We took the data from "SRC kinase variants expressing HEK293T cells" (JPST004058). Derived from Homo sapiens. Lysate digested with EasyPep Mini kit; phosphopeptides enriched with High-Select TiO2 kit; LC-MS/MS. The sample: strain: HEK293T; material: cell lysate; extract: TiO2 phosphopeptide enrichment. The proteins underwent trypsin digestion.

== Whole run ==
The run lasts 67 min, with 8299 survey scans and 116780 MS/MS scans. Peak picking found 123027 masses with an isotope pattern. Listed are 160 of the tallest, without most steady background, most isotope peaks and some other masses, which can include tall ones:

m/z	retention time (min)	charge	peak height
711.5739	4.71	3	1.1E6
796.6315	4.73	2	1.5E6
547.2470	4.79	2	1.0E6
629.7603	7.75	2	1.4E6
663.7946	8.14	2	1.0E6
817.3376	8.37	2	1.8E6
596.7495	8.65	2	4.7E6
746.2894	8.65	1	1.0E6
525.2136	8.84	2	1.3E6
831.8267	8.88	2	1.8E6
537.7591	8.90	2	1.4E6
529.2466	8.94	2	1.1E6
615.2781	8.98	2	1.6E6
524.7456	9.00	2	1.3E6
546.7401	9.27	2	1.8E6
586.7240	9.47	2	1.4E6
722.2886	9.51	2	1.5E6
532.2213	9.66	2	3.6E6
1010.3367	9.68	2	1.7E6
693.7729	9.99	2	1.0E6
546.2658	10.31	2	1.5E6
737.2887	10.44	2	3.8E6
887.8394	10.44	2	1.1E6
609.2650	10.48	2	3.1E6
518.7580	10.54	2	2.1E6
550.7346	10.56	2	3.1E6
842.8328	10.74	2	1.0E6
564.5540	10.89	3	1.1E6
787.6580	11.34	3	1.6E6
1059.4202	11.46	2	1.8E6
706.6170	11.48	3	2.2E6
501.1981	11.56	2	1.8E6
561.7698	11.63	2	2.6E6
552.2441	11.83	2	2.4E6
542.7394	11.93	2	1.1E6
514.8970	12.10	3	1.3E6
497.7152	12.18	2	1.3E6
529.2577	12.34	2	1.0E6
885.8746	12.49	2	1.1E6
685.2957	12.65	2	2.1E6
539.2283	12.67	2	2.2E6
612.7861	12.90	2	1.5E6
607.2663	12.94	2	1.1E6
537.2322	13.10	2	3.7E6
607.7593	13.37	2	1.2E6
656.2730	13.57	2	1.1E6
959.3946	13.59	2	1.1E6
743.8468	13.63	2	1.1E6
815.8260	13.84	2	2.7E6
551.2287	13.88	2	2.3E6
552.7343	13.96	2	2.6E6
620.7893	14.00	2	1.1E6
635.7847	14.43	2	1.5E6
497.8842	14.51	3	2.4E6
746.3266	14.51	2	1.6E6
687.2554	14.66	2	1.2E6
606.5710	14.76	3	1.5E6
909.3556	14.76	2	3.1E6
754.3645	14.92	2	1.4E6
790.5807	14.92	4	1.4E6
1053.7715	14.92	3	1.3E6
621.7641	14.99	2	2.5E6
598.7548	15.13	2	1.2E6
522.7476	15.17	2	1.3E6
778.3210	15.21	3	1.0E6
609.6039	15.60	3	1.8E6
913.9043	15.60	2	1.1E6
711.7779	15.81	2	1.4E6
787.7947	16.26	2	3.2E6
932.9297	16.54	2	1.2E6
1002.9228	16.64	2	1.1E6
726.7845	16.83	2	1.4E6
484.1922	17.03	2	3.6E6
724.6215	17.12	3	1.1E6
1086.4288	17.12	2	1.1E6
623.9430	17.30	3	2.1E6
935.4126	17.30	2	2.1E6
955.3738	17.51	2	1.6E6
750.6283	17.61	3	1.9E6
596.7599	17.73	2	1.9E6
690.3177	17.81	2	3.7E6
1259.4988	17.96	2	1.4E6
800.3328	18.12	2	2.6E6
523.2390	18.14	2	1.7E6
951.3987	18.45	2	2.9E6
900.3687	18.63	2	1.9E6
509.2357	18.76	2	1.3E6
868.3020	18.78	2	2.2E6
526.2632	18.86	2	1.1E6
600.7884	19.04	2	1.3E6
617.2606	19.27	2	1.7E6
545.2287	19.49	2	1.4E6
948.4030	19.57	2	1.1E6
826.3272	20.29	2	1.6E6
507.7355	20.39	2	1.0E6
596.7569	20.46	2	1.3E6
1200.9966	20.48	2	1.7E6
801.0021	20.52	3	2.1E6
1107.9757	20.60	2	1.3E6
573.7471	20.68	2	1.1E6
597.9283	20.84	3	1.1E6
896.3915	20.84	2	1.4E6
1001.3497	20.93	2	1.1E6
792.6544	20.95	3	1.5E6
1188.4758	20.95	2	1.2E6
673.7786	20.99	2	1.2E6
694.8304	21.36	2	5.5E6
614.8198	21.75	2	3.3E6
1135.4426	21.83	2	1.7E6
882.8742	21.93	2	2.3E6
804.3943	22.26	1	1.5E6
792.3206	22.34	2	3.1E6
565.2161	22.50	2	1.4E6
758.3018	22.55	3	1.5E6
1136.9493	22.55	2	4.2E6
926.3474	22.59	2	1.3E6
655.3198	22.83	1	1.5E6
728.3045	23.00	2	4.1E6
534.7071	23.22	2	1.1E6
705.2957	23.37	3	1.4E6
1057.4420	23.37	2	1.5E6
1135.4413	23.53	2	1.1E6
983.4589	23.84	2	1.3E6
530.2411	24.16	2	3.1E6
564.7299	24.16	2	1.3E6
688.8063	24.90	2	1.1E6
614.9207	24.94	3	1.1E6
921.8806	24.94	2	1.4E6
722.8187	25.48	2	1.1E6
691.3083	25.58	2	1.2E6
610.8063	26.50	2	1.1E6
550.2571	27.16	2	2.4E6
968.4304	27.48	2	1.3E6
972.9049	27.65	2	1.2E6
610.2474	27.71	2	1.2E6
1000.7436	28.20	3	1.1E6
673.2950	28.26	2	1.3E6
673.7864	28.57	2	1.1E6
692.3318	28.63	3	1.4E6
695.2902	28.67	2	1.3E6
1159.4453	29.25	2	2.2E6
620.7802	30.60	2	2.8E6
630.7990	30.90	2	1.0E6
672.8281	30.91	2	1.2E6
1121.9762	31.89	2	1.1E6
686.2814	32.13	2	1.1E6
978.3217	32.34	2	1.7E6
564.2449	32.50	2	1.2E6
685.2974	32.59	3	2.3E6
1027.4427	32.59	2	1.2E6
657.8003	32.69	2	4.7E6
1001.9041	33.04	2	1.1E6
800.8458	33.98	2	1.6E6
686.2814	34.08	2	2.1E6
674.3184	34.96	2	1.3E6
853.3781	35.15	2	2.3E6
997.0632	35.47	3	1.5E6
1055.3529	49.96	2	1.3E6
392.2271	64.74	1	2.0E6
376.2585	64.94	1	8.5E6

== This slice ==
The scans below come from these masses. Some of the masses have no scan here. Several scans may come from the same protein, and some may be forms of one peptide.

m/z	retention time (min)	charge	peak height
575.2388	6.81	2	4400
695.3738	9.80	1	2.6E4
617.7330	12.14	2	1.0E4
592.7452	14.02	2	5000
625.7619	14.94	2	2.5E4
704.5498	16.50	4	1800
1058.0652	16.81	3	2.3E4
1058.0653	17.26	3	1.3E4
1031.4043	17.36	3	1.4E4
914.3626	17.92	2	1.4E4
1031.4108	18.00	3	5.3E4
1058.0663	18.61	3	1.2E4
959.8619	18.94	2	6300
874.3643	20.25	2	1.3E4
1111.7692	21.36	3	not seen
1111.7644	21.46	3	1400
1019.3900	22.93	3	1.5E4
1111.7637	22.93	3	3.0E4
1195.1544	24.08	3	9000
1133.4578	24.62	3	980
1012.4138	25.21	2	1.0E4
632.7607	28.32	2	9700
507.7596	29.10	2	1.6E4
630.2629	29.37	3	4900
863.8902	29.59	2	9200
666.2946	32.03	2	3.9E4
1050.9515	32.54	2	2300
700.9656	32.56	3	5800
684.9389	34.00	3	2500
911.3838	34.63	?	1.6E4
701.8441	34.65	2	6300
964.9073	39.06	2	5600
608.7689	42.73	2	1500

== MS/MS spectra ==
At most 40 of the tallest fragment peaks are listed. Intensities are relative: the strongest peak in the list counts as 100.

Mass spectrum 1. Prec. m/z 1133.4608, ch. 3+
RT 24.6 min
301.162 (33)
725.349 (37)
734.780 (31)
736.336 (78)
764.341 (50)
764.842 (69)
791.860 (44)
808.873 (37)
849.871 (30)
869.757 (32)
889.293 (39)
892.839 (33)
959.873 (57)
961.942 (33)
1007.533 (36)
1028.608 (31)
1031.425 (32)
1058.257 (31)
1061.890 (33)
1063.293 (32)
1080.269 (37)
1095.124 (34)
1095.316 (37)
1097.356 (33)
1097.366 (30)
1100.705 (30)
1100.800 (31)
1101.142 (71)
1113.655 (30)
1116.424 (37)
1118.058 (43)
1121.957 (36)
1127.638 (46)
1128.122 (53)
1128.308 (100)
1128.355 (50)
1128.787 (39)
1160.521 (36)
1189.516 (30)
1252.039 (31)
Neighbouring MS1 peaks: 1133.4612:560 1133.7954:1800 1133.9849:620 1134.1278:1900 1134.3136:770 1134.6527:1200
Candidate: none found

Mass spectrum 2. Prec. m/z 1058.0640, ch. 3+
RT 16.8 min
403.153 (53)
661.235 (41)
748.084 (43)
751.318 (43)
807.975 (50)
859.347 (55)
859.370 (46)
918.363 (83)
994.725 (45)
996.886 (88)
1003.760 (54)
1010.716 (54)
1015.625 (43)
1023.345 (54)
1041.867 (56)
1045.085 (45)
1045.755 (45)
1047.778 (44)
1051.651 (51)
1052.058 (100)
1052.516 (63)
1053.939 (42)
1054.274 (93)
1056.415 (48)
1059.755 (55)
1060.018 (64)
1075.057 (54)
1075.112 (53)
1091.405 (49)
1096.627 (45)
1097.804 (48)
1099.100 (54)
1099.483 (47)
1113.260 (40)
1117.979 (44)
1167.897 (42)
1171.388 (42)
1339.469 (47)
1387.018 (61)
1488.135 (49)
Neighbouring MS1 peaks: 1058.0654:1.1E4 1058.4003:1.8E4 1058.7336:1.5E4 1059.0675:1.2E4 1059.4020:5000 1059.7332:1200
Candidate: no peptide assigned

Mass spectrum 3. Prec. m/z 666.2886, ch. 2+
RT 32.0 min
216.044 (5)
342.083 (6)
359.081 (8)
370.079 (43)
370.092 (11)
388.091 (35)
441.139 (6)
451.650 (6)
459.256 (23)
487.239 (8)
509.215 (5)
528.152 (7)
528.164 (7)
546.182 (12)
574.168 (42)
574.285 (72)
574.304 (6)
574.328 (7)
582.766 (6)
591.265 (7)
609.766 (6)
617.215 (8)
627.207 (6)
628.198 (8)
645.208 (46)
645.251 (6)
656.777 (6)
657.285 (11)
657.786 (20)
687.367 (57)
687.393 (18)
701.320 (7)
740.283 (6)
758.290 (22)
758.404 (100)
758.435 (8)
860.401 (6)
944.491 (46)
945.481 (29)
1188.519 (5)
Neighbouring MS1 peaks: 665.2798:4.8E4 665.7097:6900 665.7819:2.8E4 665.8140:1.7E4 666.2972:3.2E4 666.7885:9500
Candidate: GSY(+79.97)WAIDTNPK 0.99
Matched peaks:
mz,ion
459.256,y4+
574.285,y5+
687.367,y6+
758.404,y7+
944.491,y8+
388.091,b3+
574.168,b4+
645.208,b5+
758.290,b6+
370.079,b3-H2O+
740.283,b6-H2O+
617.215,a5+
657.285,precursor-H2O++
216.044,imm Y(ph)

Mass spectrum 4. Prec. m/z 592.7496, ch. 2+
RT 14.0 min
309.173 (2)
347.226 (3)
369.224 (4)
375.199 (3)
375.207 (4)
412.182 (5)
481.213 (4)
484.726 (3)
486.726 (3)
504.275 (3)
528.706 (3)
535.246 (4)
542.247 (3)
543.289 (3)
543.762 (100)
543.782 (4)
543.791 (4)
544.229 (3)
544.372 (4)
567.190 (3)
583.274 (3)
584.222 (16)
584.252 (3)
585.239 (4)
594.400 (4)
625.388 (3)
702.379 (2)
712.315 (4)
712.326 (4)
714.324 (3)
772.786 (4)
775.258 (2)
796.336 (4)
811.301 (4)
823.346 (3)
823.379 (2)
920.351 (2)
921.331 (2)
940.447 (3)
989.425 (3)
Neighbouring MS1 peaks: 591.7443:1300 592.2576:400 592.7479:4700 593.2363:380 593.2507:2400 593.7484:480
Candidate: FVQKPY(+79.97)S(+79.97)R 0.90
Matched peaks:
mz,ion
375.199,b3+
584.222,y4-H3PO4+
712.315,y5-H3PO4+
920.351,y6-H2O+
921.331,y6-NH3+
543.762,precursor-H3PO4++

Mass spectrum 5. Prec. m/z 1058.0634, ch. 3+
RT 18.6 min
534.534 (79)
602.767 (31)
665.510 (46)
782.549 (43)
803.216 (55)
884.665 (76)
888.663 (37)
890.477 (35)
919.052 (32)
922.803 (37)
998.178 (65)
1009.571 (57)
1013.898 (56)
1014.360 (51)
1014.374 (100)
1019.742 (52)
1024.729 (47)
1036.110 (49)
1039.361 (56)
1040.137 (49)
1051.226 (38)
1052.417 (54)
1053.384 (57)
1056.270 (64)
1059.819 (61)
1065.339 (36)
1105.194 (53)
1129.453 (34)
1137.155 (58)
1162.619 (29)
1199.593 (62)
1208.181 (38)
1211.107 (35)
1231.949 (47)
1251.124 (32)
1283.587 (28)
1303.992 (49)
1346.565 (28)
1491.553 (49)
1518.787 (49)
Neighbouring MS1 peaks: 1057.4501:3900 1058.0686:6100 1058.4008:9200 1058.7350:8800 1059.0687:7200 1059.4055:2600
Candidate: SGGNSYGSGGASYNPGSHGGY(+79.97)GGGSGGGSSY(+79.97)QGK 0.20; or SGGNSYGSGGASY(+79.97)NPGSHGGY(+79.97)GGGSGGGSSYQGK 0.10; or SGGNSYGSGGASY(+79.97)NPGSHGGYGGGSGGGSSY(+79.97)QGK 0.05; or other 0.65
Same sequence; the site is what is uncertain.
Matched peaks, assuming the first:
mz,ion
1014.374,y21++
1231.949,y26++
1303.992,y28++

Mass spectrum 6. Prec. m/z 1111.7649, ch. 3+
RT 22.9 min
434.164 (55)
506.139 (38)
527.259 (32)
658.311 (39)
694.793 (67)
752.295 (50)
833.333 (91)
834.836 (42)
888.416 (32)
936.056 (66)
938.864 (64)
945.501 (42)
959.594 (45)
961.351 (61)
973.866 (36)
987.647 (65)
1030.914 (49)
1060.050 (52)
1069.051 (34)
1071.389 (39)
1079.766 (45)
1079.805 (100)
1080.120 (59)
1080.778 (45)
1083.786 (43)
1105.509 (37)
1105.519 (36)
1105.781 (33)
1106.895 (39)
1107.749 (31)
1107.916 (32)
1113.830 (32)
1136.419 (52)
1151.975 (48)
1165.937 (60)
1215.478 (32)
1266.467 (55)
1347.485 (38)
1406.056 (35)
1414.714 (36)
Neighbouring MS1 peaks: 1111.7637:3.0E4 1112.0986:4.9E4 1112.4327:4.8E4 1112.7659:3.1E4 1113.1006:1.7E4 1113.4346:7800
Candidate: GYNHGQGSYSY(+79.97)SNSYNSPGGGGGSDYNYESK 0.15; or GYNHGQGSY(+79.97)SYSNSYNSPGGGGGSDYNYESK 0.15; or GYNHGQGSYSYSNSY(+79.97)NSPGGGGGSDYNYESK 0.10; or GY(+79.97)NHGQGSYSYSNSYNSPGGGGGSDYNYESK 0.10; or other 0.50
Same sequence; the site is what is uncertain.
Matched peaks, assuming the first:
mz,ion
973.866,b17++
1107.916,b21++
1136.419,b22++
1347.485,b26++
1215.478,y12-H2O+

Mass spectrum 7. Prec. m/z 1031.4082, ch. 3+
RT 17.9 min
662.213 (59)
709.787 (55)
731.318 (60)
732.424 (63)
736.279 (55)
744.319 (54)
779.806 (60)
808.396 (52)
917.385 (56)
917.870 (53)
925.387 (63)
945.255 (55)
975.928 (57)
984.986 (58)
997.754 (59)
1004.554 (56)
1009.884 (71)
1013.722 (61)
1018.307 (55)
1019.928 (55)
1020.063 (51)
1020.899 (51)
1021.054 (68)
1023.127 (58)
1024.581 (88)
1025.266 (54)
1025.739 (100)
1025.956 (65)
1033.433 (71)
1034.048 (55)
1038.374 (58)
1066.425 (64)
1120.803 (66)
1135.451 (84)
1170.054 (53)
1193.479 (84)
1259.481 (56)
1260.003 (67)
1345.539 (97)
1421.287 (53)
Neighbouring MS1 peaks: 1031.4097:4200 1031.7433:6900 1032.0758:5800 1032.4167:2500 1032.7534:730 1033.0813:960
Candidate: SGGNSY(+79.97)GSGGASYNPGSHGGYGGGSGGGSSYQGK 0.15; or SGGNSYGSGGASY(+79.97)NPGSHGGYGGGSGGGSSYQGK 0.10; or SGGNSYGSGGASYNPGSHGGYGGGSGGGSSY(+79.97)QGK 0.10; or SGGNSYGSGGASYNPGSHGGY(+79.97)GGGSGGGSSYQGK 0.10; or other 0.55
Same sequence; the site is what is uncertain.
Matched peaks, assuming the first:
mz,ion
1345.539,y29++
925.387,y21-H2O++
1025.739,precursor-NH3+++

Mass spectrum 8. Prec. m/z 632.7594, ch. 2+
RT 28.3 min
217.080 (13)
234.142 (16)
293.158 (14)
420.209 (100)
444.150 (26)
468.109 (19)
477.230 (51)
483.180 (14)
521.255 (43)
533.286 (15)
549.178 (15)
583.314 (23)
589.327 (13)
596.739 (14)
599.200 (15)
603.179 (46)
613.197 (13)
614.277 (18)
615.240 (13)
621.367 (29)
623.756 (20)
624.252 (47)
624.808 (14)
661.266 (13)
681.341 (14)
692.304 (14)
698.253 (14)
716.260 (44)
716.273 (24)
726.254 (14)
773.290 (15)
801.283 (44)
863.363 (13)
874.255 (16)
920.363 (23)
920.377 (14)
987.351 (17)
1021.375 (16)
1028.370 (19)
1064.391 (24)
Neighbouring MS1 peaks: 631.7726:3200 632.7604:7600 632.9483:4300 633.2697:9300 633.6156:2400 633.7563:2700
Candidate: S(+79.97)SFDGASLASDK 0.25; or SS(+79.97)FDGASLASDK 0.25; or SSFDGAS(+79.97)LASDK 0.05; or other 0.45
Same sequence; the site is what is uncertain.
Matched peaks, assuming the first:
mz,ion
420.209,y4+
533.286,y5+
623.756,precursor-H2O++
624.252,precursor-NH3++

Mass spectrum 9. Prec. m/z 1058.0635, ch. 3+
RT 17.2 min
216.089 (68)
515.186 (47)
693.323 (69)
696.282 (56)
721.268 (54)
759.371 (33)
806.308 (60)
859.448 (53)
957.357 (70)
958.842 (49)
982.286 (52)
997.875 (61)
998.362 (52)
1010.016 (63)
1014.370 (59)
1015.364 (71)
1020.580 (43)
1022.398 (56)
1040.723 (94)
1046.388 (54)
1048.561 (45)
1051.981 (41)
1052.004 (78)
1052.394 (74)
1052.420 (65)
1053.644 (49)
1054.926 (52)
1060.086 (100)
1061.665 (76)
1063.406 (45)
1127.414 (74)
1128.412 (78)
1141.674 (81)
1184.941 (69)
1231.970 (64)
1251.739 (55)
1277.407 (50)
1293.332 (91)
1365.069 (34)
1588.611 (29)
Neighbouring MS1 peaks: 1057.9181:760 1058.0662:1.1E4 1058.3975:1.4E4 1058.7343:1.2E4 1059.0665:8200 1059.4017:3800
Candidate: SGGNSYGSGGASYNPGSHGGY(+79.97)GGGSGGGSSY(+79.97)QGK 0.55; or other 0.45
Matched peaks:
mz,ion
806.308,y7+
957.357,y20++
1014.370,y21++
1231.970,y26++
997.875,b21++
1046.388,y11-H2O+
1128.412,b13-NH3+
1052.394,precursor-NH3+++

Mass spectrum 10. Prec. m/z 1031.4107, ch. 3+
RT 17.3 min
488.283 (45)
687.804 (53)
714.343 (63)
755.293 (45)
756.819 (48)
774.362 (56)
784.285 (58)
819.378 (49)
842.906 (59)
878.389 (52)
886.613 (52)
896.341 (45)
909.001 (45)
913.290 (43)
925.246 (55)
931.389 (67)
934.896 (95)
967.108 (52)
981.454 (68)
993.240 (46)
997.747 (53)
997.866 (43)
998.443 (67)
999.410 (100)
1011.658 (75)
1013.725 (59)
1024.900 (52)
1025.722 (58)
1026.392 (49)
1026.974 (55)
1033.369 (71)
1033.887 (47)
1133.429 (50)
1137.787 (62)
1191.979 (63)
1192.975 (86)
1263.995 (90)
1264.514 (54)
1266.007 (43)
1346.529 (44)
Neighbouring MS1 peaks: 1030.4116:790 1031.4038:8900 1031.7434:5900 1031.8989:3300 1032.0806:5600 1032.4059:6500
Candidate: SGGNSYGSGGASY(+79.97)NPGSHGGYGGGSGGGSSYQGK 0.25; or SGGNSYGSGGASYNPGSHGGY(+79.97)GGGSGGGSSYQGK 0.25; or SGGNSYGSGGASYNPGSHGGYGGGSGGGSSY(+79.97)QGK 0.05; or other 0.45
Same sequence; the site is what is uncertain.
Matched peaks, assuming the first:
mz,ion
756.819,y17++
1191.979,y26++
1263.995,y28++
997.866,b21++
1026.392,b22++
1025.722,precursor-NH3+++

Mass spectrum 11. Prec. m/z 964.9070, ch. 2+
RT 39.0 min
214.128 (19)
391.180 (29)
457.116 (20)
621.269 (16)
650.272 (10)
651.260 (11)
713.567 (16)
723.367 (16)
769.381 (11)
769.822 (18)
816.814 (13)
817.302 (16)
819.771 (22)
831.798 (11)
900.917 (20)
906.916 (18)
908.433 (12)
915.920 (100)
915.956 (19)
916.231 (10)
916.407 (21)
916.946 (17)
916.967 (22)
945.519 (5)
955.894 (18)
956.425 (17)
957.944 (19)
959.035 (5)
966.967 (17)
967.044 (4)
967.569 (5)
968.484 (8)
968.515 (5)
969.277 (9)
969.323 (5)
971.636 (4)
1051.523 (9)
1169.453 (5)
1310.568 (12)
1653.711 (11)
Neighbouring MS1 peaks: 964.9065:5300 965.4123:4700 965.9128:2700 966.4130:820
Candidate: not identified

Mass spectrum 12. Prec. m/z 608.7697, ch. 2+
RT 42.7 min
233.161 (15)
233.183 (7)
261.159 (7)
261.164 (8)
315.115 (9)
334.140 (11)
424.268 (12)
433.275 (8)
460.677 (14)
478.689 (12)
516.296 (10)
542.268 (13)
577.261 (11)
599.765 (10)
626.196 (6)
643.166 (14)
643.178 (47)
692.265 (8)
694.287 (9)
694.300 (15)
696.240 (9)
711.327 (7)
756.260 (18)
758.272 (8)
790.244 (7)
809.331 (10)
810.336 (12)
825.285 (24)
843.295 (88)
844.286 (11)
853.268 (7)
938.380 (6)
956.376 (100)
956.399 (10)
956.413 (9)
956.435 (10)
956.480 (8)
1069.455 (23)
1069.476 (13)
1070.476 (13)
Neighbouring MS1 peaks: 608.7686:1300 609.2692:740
Candidate: FLLSLHY(+79.97)DE 0.99
Matched peaks:
mz,ion
643.178,y4+
756.260,y5+
843.295,y6+
956.376,y7+
478.689,y7++
1069.455,y8+
261.159,b2+
1069.476,b8+
825.285,y6-H2O+
233.161,a2+
599.765,precursor-H2O++
1070.476,b8+ isotope

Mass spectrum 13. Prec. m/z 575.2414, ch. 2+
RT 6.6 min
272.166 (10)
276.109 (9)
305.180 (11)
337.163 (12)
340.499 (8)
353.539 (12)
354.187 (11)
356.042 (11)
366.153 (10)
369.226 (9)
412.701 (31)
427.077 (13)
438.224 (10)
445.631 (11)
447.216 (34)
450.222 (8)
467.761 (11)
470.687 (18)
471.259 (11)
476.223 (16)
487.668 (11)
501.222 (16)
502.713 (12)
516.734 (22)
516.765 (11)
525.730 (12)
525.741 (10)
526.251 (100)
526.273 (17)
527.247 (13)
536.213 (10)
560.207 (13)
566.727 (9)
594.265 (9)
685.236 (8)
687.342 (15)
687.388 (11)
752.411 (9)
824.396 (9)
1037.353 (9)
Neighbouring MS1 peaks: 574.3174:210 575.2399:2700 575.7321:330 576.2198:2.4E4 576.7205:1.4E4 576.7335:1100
Candidate: TGS(+79.97)HSEPQAR 0.30; or T(+79.97)GSHSEPQAR 0.05; or other 0.65
Same sequence; the site is what is uncertain.
Matched peaks, assuming the first:
mz,ion
471.259,y4+
687.342,y6+
824.396,y7+
412.701,y7++
447.216,y8-H3PO4++
526.251,precursor-H3PO4++
566.727,precursor-NH3++

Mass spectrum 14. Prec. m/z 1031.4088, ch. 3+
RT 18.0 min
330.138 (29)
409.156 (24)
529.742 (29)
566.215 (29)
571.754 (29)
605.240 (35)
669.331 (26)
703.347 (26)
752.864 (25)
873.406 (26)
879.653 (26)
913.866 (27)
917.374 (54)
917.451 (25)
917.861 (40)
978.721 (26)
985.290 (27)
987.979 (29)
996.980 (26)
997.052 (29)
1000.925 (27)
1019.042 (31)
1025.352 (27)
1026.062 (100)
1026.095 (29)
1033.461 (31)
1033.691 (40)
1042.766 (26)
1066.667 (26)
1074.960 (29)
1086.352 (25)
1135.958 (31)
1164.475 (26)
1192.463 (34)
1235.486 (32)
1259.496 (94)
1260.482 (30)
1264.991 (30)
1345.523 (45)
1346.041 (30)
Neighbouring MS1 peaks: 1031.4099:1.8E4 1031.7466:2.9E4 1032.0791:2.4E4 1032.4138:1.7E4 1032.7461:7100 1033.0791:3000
Candidate: SGGNSYGSGGASYNPGSHGGY(+79.97)GGGSGGGSSYQGK 0.35; or SGGNSYGSGGASYNPGSHGGYGGGSGGGSSY(+79.97)QGK 0.10; or SGGNSYGSGGASYNPGSHGGYGGGS(+79.97)GGGSSYQGK 0.05; or other 0.50
Same sequence; the site is what is uncertain.
Matched peaks, assuming the first:
mz,ion
669.331,y6+
917.374,y20++
1235.486,y27++
1345.523,y29++
566.215,b6+
1259.496,b14+
605.240,b7-H2O+

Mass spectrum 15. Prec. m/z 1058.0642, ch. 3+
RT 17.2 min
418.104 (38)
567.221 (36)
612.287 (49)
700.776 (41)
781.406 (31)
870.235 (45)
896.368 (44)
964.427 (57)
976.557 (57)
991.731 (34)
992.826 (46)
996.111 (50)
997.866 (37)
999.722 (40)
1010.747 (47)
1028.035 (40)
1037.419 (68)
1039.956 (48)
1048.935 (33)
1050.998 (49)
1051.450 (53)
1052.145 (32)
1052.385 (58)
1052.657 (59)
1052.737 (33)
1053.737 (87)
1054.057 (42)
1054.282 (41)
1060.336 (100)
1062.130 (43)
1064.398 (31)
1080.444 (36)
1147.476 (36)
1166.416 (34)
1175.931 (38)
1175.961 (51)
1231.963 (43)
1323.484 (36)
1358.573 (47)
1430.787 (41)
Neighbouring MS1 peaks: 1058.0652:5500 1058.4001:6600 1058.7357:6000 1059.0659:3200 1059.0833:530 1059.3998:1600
Candidate: SGGNSYGSGGASYNPGSHGGY(+79.97)GGGSGGGSSY(+79.97)QGK 0.25; or SGGNSYGSGGASY(+79.97)NPGSHGGYGGGSGGGSSY(+79.97)QGK 0.15; or other 0.60
Same sequence; the site is what is uncertain.
Matched peaks, assuming the first:
mz,ion
1064.398,y11+
1231.963,y26++
997.866,b21++
1166.416,y24-NH3++
1052.385,precursor-NH3+++

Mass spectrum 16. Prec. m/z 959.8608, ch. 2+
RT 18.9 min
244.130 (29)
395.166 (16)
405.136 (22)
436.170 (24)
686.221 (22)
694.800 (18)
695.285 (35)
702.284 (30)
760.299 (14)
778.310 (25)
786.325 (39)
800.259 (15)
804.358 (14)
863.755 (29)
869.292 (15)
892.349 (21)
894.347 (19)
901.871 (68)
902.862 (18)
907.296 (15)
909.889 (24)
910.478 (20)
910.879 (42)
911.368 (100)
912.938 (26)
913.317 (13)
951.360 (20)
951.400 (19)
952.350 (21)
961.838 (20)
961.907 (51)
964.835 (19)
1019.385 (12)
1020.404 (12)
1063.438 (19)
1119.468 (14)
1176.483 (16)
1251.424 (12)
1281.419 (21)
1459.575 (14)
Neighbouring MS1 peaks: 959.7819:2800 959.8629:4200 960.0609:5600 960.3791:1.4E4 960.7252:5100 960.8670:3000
Candidate: SYNS(+79.97)PGGGGGSDYNYESK 0.30; or S(+79.97)YNSPGGGGGSDYNYESK 0.10; or other 0.60
Same sequence; the site is what is uncertain.
Matched peaks, assuming the first:
mz,ion
1119.468,y10+
1176.483,y11+
686.221,b6+
800.259,b8+
786.325,y6-NH3+
702.284,b8-H3PO4+
910.879,precursor-H3PO4++
951.360,precursor-NH3++

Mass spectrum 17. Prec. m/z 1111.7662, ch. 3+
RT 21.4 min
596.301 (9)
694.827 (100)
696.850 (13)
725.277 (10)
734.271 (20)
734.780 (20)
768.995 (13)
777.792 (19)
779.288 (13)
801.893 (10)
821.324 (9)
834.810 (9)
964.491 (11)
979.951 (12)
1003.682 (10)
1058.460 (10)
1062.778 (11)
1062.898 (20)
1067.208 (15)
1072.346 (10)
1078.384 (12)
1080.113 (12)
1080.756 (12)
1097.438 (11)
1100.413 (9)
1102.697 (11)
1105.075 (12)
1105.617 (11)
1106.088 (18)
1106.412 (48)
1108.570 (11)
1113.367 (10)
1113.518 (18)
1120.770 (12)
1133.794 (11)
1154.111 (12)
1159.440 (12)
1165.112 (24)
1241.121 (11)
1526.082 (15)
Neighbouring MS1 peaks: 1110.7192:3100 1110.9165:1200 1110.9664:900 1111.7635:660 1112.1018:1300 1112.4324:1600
Candidate: GYNHGQGSYSYSNSYNSPGGGGGSDY(+79.97)NYESK 0.15; or GYNHGQGSYSYSNSYNSPGGGGGSDYNYES(+79.97)K 0.15; or GYNHGQGSYSYSNSYNSPGGGGGS(+79.97)DYNYESK 0.15; or GYNHGQGSYSYSNSYNSPGGGGGSDYNY(+79.97)ESK 0.10; or other 0.45
Same sequence; the site is what is uncertain.
Matched peaks, assuming the first:
mz,ion
734.271,y14++
777.792,y15++
834.810,y16++
725.277,y14-H2O++
1159.440,b24-H2O++
1106.088,precursor-NH3+++

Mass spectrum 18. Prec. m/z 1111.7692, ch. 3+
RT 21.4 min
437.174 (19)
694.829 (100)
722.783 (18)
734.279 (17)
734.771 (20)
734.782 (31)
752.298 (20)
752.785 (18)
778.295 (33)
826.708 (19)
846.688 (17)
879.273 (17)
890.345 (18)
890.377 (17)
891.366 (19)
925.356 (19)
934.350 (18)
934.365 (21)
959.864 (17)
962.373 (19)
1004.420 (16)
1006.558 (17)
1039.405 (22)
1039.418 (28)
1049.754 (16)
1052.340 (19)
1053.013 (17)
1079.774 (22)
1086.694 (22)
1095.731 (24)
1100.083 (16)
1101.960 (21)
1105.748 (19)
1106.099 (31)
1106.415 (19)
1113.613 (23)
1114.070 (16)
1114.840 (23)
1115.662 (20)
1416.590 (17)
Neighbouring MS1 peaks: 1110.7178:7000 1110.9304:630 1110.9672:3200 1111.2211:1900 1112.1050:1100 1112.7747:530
Candidate: GYNHGQGSYSYSNSYNSPGGGGGSDYNYES(+79.97)K 0.15; or GYNHGQGSYSYSNSYNSPGGGGGSDY(+79.97)NYESK 0.15; or GYNHGQGSYSYSNSYNSPGGGGGS(+79.97)DYNYESK 0.15; or GYNHGQGSYSYSNSYNSPGGGGGSDYNY(+79.97)ESK 0.10; or other 0.45
Same sequence; the site is what is uncertain.
Matched peaks, assuming the first:
mz,ion
734.279,y14++
959.864,y18++
890.345,b16++
1039.418,b20++
925.356,b17-NH3++
1105.748,precursor-H2O+++
1106.099,precursor-NH3+++

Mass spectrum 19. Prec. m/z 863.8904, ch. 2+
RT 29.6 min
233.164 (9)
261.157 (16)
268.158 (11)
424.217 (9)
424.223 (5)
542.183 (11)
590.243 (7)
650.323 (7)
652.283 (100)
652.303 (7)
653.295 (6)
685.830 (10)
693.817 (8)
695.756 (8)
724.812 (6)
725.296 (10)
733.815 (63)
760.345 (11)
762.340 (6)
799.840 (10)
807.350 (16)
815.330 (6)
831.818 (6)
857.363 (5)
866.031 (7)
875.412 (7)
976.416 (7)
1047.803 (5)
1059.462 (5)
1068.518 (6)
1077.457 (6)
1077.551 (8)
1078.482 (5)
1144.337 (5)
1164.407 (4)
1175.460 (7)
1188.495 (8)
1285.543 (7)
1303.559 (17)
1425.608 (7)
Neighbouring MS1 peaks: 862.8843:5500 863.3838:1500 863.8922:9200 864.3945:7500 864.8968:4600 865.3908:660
Candidate: IFYPETTDVY(+79.97)DRK 0.99
Matched peaks:
mz,ion
760.345,y5+
976.416,y7+
1077.457,y8+
1303.559,y10+
652.283,y10++
733.815,y11++
807.350,y12++
261.157,b2+
424.223,b3+
650.323,b5+
857.363,y6-H2O+
1059.462,y8-H2O+
1188.495,y9-H2O+
1285.543,y10-H2O+
724.812,y11-H2O++
725.296,y11-NH3++
233.164,a2+

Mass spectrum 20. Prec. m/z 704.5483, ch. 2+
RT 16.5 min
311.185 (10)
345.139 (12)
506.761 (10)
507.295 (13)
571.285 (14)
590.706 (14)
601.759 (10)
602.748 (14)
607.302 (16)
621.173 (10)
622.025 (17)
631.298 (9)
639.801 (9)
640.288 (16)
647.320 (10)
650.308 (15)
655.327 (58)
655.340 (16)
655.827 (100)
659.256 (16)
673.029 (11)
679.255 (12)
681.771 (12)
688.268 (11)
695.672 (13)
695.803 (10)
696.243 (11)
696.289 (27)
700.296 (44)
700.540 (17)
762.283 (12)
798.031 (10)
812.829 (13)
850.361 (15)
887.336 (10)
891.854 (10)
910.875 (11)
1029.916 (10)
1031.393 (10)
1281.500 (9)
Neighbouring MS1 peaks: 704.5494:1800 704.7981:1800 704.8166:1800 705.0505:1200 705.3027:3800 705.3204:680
Candidate: no reliable match

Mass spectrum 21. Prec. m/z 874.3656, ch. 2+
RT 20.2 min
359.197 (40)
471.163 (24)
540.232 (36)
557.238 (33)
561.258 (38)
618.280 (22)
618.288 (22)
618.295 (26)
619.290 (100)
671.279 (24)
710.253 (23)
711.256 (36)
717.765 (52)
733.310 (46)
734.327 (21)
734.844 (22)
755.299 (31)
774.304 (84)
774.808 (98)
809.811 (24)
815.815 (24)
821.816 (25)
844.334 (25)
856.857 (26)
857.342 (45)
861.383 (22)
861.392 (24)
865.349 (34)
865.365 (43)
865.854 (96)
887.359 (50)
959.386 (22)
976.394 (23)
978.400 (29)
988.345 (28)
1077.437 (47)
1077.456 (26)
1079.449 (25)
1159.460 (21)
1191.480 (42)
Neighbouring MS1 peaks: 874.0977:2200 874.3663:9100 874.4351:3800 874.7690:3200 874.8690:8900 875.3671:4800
Candidate: VTLY(+79.97)NTDQDGSDSPR 0.99
Matched peaks:
mz,ion
359.197,y3+
561.258,y5+
618.288,y6+
733.310,y7+
861.383,y8+
976.394,y9+
1077.437,y10+
1191.480,y11+
717.765,y12++
774.304,y13++
557.238,b4+
671.279,b5+
887.359,b7+
844.334,y8-NH3+
959.386,y9-NH3+
815.815,y14-H2O++
755.299,b6-NH3+
865.365,precursor-H2O++
865.854,precursor-NH3++
471.163,int. LY(+79.97)N
774.808,y13++ isotope

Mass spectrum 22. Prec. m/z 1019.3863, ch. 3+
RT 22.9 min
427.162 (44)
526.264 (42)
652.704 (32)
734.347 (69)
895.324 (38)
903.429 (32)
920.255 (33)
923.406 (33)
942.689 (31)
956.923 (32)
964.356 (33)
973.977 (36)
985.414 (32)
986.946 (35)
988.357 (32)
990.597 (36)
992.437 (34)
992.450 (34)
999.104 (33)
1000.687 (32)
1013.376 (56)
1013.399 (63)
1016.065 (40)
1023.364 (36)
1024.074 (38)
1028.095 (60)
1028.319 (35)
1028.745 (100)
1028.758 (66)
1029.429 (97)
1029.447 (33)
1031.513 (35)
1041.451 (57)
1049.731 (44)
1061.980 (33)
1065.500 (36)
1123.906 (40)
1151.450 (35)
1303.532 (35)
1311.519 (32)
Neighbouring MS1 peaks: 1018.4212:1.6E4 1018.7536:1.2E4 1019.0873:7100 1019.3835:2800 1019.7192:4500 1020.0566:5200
Candidate: no confident match

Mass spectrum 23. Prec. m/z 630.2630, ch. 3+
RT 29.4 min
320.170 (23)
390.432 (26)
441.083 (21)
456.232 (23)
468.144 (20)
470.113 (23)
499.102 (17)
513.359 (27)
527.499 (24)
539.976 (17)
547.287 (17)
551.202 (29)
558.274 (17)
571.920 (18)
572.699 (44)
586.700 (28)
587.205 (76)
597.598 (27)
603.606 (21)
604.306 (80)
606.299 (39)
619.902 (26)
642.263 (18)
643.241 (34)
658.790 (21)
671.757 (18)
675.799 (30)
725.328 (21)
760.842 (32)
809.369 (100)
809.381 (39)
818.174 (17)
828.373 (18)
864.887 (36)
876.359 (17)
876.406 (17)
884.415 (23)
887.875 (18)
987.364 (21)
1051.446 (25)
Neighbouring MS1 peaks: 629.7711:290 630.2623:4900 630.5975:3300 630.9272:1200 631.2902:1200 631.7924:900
Candidate: HMREDMEY(+79.97)IGLDSGR 0.90
Matched peaks:
mz,ion
547.287,y5+
604.306,y6+
876.359,y14++
586.700,b8++
643.241,b9++
671.757,b10++
597.598,precursor-H3PO4+++

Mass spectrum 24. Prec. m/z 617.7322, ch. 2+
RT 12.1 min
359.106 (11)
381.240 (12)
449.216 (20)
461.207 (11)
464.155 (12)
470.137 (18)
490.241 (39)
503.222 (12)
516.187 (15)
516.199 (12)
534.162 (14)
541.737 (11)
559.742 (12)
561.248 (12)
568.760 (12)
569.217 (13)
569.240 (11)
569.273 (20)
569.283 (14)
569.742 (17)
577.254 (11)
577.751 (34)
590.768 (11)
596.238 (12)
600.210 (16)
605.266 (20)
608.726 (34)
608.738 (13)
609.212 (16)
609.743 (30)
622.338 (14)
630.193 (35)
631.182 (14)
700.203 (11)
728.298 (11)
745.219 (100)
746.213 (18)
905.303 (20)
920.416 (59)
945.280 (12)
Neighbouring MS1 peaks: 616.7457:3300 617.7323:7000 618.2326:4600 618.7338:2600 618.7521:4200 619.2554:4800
Candidate: RDY(+79.97)DDMSPR 0.90
Matched peaks:
mz,ion
490.241,y4+
605.266,y5+
630.193,b4+
745.219,b5+
945.280,b7-H2O+
608.726,precursor-H2O++
609.212,precursor-NH3++

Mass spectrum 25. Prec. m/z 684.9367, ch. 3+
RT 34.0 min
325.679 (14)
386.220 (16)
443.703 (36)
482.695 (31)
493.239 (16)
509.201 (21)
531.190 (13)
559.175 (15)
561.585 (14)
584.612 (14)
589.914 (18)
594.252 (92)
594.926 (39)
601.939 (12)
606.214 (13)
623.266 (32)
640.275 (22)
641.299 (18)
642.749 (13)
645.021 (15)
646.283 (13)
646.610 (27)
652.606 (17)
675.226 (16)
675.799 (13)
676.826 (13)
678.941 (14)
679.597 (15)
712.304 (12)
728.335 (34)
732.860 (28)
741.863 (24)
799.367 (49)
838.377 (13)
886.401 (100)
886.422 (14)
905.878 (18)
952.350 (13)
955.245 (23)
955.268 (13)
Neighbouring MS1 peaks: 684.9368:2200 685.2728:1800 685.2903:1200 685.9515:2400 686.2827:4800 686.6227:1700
Candidate: S(+79.97)SSMSS(+79.97)IDLVSASDDVHR 0.20; or SS(+79.97)SMSS(+79.97)IDLVSASDDVHR 0.15; or S(+79.97)SSMS(+79.97)SIDLVSASDDVHR 0.15; or SS(+79.97)SMS(+79.97)SIDLVSASDDVHR 0.10; or other 0.40
Same sequence; the site is what is uncertain.
Matched peaks, assuming the first:
mz,ion
641.299,y5+
728.335,y6+
799.367,y7+
886.401,y8+
443.703,y8++
493.239,y9++
955.245,b8+
741.863,y14-H3PO4++
509.201,int. S(+79.97)IDL

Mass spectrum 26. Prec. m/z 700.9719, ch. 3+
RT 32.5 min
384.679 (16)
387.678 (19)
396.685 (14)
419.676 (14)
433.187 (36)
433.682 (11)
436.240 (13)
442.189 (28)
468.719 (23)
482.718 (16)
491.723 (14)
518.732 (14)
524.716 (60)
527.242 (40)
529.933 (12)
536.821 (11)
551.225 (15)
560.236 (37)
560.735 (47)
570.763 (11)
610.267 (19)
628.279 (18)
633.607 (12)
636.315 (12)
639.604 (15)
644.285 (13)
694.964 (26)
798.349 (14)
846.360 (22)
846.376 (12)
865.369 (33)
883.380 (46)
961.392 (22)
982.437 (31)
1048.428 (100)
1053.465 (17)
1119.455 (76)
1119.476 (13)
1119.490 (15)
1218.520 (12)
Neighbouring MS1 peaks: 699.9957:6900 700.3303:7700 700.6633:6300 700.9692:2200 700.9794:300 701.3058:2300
Candidate: SPHISNC(+57.02)SVASDY(+79.97)LDLDK 0.90
Matched peaks:
mz,ion
846.360,y6+
961.392,y7+
1048.428,y8+
524.716,y8++
1119.455,y9+
560.236,y9++
1218.520,y10+
639.604,y16+++
636.315,b6+
883.380,b8+
442.189,b8++
982.437,b9+
491.723,b9++
1053.465,b10+
527.242,b10++
570.763,b11++
628.279,b12++
551.225,y9-H2O++
644.285,y11-H2O++
865.369,b8-H2O+
433.187,b8-H2O++
433.682,b8-NH3++
482.718,b9-H2O++
518.732,b10-NH3++
694.964,precursor-H2O+++
560.735,y9++ isotope

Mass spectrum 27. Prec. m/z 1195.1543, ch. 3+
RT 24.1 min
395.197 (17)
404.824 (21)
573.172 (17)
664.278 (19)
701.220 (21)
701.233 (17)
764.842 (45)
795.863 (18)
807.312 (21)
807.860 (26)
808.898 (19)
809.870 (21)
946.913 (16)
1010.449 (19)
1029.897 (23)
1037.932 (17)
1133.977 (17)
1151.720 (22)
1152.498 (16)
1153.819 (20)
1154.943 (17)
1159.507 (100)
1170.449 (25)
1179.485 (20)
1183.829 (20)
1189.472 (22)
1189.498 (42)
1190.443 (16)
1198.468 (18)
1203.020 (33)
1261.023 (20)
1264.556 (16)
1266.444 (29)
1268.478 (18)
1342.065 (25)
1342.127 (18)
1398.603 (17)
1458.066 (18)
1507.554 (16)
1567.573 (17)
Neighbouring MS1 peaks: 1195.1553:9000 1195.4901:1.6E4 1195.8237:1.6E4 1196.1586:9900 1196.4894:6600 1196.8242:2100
Candidate: QGGY(+79.97)SQSNYNSPGSGQNYSGPPSSYQSSQGGYGR 0.80; or QGGYSQSNY(+79.97)NSPGSGQNYSGPPSSYQSSQGGYGR 0.05
Same sequence; the site is what is uncertain.
Matched peaks, assuming the first:
mz,ion
395.197,y3+
807.860,y16++
1010.449,y19++
1159.507,y23++
1203.020,y24++
1398.603,y27++
573.172,b5+
701.233,b6+
1266.444,b11+
1507.554,b14+
1189.472,precursor-NH3+++

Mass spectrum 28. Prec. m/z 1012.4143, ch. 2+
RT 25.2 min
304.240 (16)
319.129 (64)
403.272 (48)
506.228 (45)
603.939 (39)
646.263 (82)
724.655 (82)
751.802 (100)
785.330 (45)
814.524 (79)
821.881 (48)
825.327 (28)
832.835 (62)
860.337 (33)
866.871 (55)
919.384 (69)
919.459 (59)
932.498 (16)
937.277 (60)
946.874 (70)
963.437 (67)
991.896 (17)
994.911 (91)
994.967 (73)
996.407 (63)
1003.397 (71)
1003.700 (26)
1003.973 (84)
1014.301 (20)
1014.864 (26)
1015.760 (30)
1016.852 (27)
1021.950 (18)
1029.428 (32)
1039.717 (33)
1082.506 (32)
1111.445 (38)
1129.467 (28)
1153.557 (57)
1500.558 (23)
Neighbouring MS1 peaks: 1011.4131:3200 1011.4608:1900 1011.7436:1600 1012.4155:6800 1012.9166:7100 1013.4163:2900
Candidate: WSSYGNEATSSAHY(+79.97)VER 0.70; or WSSYGNEATSS(+79.97)AHYVER 0.15; or other 0.15
Same sequence; the site is what is uncertain.
Matched peaks, assuming the first:
mz,ion
646.263,y4+
1129.467,y9+
919.384,y16++
996.407,b9+
1111.445,y9-H2O+
963.437,precursor-H3PO4++
1003.397,precursor-H2O++

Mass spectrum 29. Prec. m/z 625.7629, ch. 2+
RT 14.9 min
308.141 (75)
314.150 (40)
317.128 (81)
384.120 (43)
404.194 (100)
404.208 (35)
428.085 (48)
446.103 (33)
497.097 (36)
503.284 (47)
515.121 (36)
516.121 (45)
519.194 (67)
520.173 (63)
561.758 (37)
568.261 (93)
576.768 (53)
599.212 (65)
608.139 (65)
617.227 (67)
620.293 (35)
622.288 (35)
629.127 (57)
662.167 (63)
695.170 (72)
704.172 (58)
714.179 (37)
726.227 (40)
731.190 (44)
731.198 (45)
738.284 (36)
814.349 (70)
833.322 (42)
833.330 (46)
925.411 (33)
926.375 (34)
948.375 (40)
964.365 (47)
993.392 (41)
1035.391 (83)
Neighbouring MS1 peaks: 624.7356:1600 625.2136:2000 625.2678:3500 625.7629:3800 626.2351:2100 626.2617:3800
Candidate: not identified

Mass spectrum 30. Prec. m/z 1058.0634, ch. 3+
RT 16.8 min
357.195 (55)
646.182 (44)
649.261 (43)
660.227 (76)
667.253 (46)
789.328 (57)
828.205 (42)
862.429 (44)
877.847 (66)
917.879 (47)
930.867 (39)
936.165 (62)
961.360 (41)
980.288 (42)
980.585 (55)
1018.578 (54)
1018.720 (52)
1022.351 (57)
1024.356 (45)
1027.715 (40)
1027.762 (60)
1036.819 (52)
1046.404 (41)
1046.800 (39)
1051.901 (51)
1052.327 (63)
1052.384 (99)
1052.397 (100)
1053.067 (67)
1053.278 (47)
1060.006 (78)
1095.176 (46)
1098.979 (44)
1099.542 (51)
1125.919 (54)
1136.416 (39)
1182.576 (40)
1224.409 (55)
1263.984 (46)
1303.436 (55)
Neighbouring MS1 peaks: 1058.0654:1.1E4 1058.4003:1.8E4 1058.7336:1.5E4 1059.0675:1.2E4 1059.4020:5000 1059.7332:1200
Candidate: SGGNSY(+79.97)GSGGASY(+79.97)NPGSHGGYGGGSGGGSSYQGK 0.10; or SGGNSY(+79.97)GSGGASYNPGSHGGY(+79.97)GGGSGGGSSYQGK 0.10; or SGGNSY(+79.97)GSGGASYNPGSHGGYGGGSGGGSSY(+79.97)QGK 0.05; or other 0.75
Same sequence; the site is what is uncertain.
Matched peaks, assuming the first:
mz,ion
1263.984,y28++
646.182,b6+
1052.384,precursor-NH3+++

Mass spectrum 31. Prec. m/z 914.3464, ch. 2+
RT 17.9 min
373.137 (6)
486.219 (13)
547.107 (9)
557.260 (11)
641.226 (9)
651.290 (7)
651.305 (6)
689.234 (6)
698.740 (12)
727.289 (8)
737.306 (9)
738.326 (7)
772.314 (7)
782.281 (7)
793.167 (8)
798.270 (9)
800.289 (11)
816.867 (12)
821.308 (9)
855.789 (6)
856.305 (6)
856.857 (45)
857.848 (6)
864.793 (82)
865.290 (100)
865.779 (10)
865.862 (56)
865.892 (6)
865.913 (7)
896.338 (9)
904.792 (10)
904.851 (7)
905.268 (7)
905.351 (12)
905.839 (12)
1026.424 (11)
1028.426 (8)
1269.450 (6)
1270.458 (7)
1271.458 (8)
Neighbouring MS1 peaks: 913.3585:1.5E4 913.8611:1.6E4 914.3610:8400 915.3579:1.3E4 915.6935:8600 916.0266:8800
Candidate: VTLY(+79.97)NTDQDGSDS(+79.97)PR 0.35; or VTLY(+79.97)NTDQDGS(+79.97)DSPR 0.15; or VT(+79.97)LYNTDQDGSDS(+79.97)PR 0.05; or other 0.45
Same sequence; the site is what is uncertain.
Matched peaks, assuming the first:
mz,ion
641.226,y5+
1271.458,y11+
772.314,b6+
855.789,y14-H2O++
856.305,y14-NH3++
905.351,precursor-H2O++
905.839,precursor-NH3++

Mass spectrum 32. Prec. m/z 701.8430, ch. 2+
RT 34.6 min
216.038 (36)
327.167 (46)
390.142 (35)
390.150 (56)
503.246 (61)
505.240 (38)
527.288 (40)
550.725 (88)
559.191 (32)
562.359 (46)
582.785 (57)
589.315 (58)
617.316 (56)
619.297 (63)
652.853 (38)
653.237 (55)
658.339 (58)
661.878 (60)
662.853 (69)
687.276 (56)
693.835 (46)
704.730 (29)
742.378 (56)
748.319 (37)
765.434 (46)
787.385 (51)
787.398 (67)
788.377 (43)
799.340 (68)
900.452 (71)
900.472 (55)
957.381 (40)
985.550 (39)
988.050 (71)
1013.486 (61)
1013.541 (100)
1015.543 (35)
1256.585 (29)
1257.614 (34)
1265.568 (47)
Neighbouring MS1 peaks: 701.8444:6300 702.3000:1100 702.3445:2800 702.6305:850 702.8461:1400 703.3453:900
Candidate: RLQEMEILY(+79.97)K 0.99
Matched peaks:
mz,ion
390.142,y2+
527.288,b4+
658.339,b5+
787.385,b6+
900.452,b7+
1013.541,b8+
1256.585,b9+
985.550,a8+
652.853,precursor-H3PO4++

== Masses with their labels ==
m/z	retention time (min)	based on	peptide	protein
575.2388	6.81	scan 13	TGS(+79.97)HSEPQAR (only a guess)	FAM120A, if the peptide is right
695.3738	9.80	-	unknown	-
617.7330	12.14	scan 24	RDY(+79.97)DDMSPR	HNRNPK
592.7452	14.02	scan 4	FVQKPY(+79.97)S(+79.97)R	CERT1
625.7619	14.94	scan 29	unknown	-
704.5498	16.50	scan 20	unknown	-
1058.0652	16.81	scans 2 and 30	SGGNSY(+79.97)GSGGASY(+79.97)NPGSHGGYGGGSGGGSSYQGK (only a guess)	ILF3, if the peptide is right
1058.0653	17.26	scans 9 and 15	SGGNSYGSGGASYNPGSHGGY(+79.97)GGGSGGGSSY(+79.97)QGK (uncertain)	ILF3, if the peptide is right
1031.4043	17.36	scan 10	SGGNSYGSGGASY(+79.97)NPGSHGGYGGGSGGGSSYQGK (only a guess)	ILF3, if the peptide is right
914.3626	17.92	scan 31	VTLY(+79.97)NTDQDGSDS(+79.97)PR (only a guess)	FOXJ3, if the peptide is right
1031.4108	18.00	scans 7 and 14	SGGNSYGSGGASYNPGSHGGY(+79.97)GGGSGGGSSYQGK (only a guess)	ILF3, if the peptide is right
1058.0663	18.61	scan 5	SGGNSYGSGGASYNPGSHGGY(+79.97)GGGSGGGSSY(+79.97)QGK (only a guess)	ILF3, if the peptide is right
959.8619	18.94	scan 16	SYNS(+79.97)PGGGGGSDYNYESK (only a guess)	ILF3, if the peptide is right
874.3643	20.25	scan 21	VTLY(+79.97)NTDQDGSDSPR	FOXJ3
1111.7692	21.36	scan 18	GYNHGQGSYSYSNSYNSPGGGGGSDYNYES(+79.97)K (only a guess)	ILF3, if the peptide is right
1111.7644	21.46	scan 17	GYNHGQGSYSYSNSYNSPGGGGGSDY(+79.97)NYESK (only a guess)	ILF3, if the peptide is right
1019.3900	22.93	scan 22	unknown	-
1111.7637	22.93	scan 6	GYNHGQGSYSY(+79.97)SNSYNSPGGGGGSDYNYESK (only a guess)	ILF3, if the peptide is right
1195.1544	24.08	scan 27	QGGY(+79.97)SQSNYNSPGSGQNYSGPPSSYQSSQGGYGR (site uncertain)	ILF3
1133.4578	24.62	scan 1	unknown	-
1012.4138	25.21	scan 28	WSSYGNEATSSAHY(+79.97)VER (site uncertain)	RC3H2
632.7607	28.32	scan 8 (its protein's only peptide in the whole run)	S(+79.97)SFDGASLASDK (only a guess)	GRAMD2B, if the peptide is right (rests on one peptide)
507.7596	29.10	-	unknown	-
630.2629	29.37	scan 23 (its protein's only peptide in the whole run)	HMREDMEY(+79.97)IGLDSGR	CLASP1 (rests on one peptide)
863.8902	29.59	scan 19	IFYPETTDVY(+79.97)DRK	IQGAP2
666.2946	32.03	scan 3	GSY(+79.97)WAIDTNPK	FOXJ3
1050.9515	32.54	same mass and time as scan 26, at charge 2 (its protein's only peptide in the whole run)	SPHISNC(+57.02)SVASDY(+79.97)LDLDK	RAD51AP1 (rests on one peptide)
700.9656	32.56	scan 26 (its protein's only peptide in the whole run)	SPHISNC(+57.02)SVASDY(+79.97)LDLDK	RAD51AP1 (rests on one peptide)
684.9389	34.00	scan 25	S(+79.97)SSMSS(+79.97)IDLVSASDDVHR (only a guess)	CERT1, if the peptide is right
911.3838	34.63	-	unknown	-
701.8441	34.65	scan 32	RLQEMEILY(+79.97)K	KIF1B
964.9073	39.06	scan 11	unknown	-
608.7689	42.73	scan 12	FLLSLHY(+79.97)DE	NPAT

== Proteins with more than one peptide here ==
- Scans 3 and 21: 2 peptides of Forkhead box protein J3 (FOXJ3, Q9UPW0). These scans cover residues 149-159 and 211-225 of its 622 residues. Scan 31 may belong here too.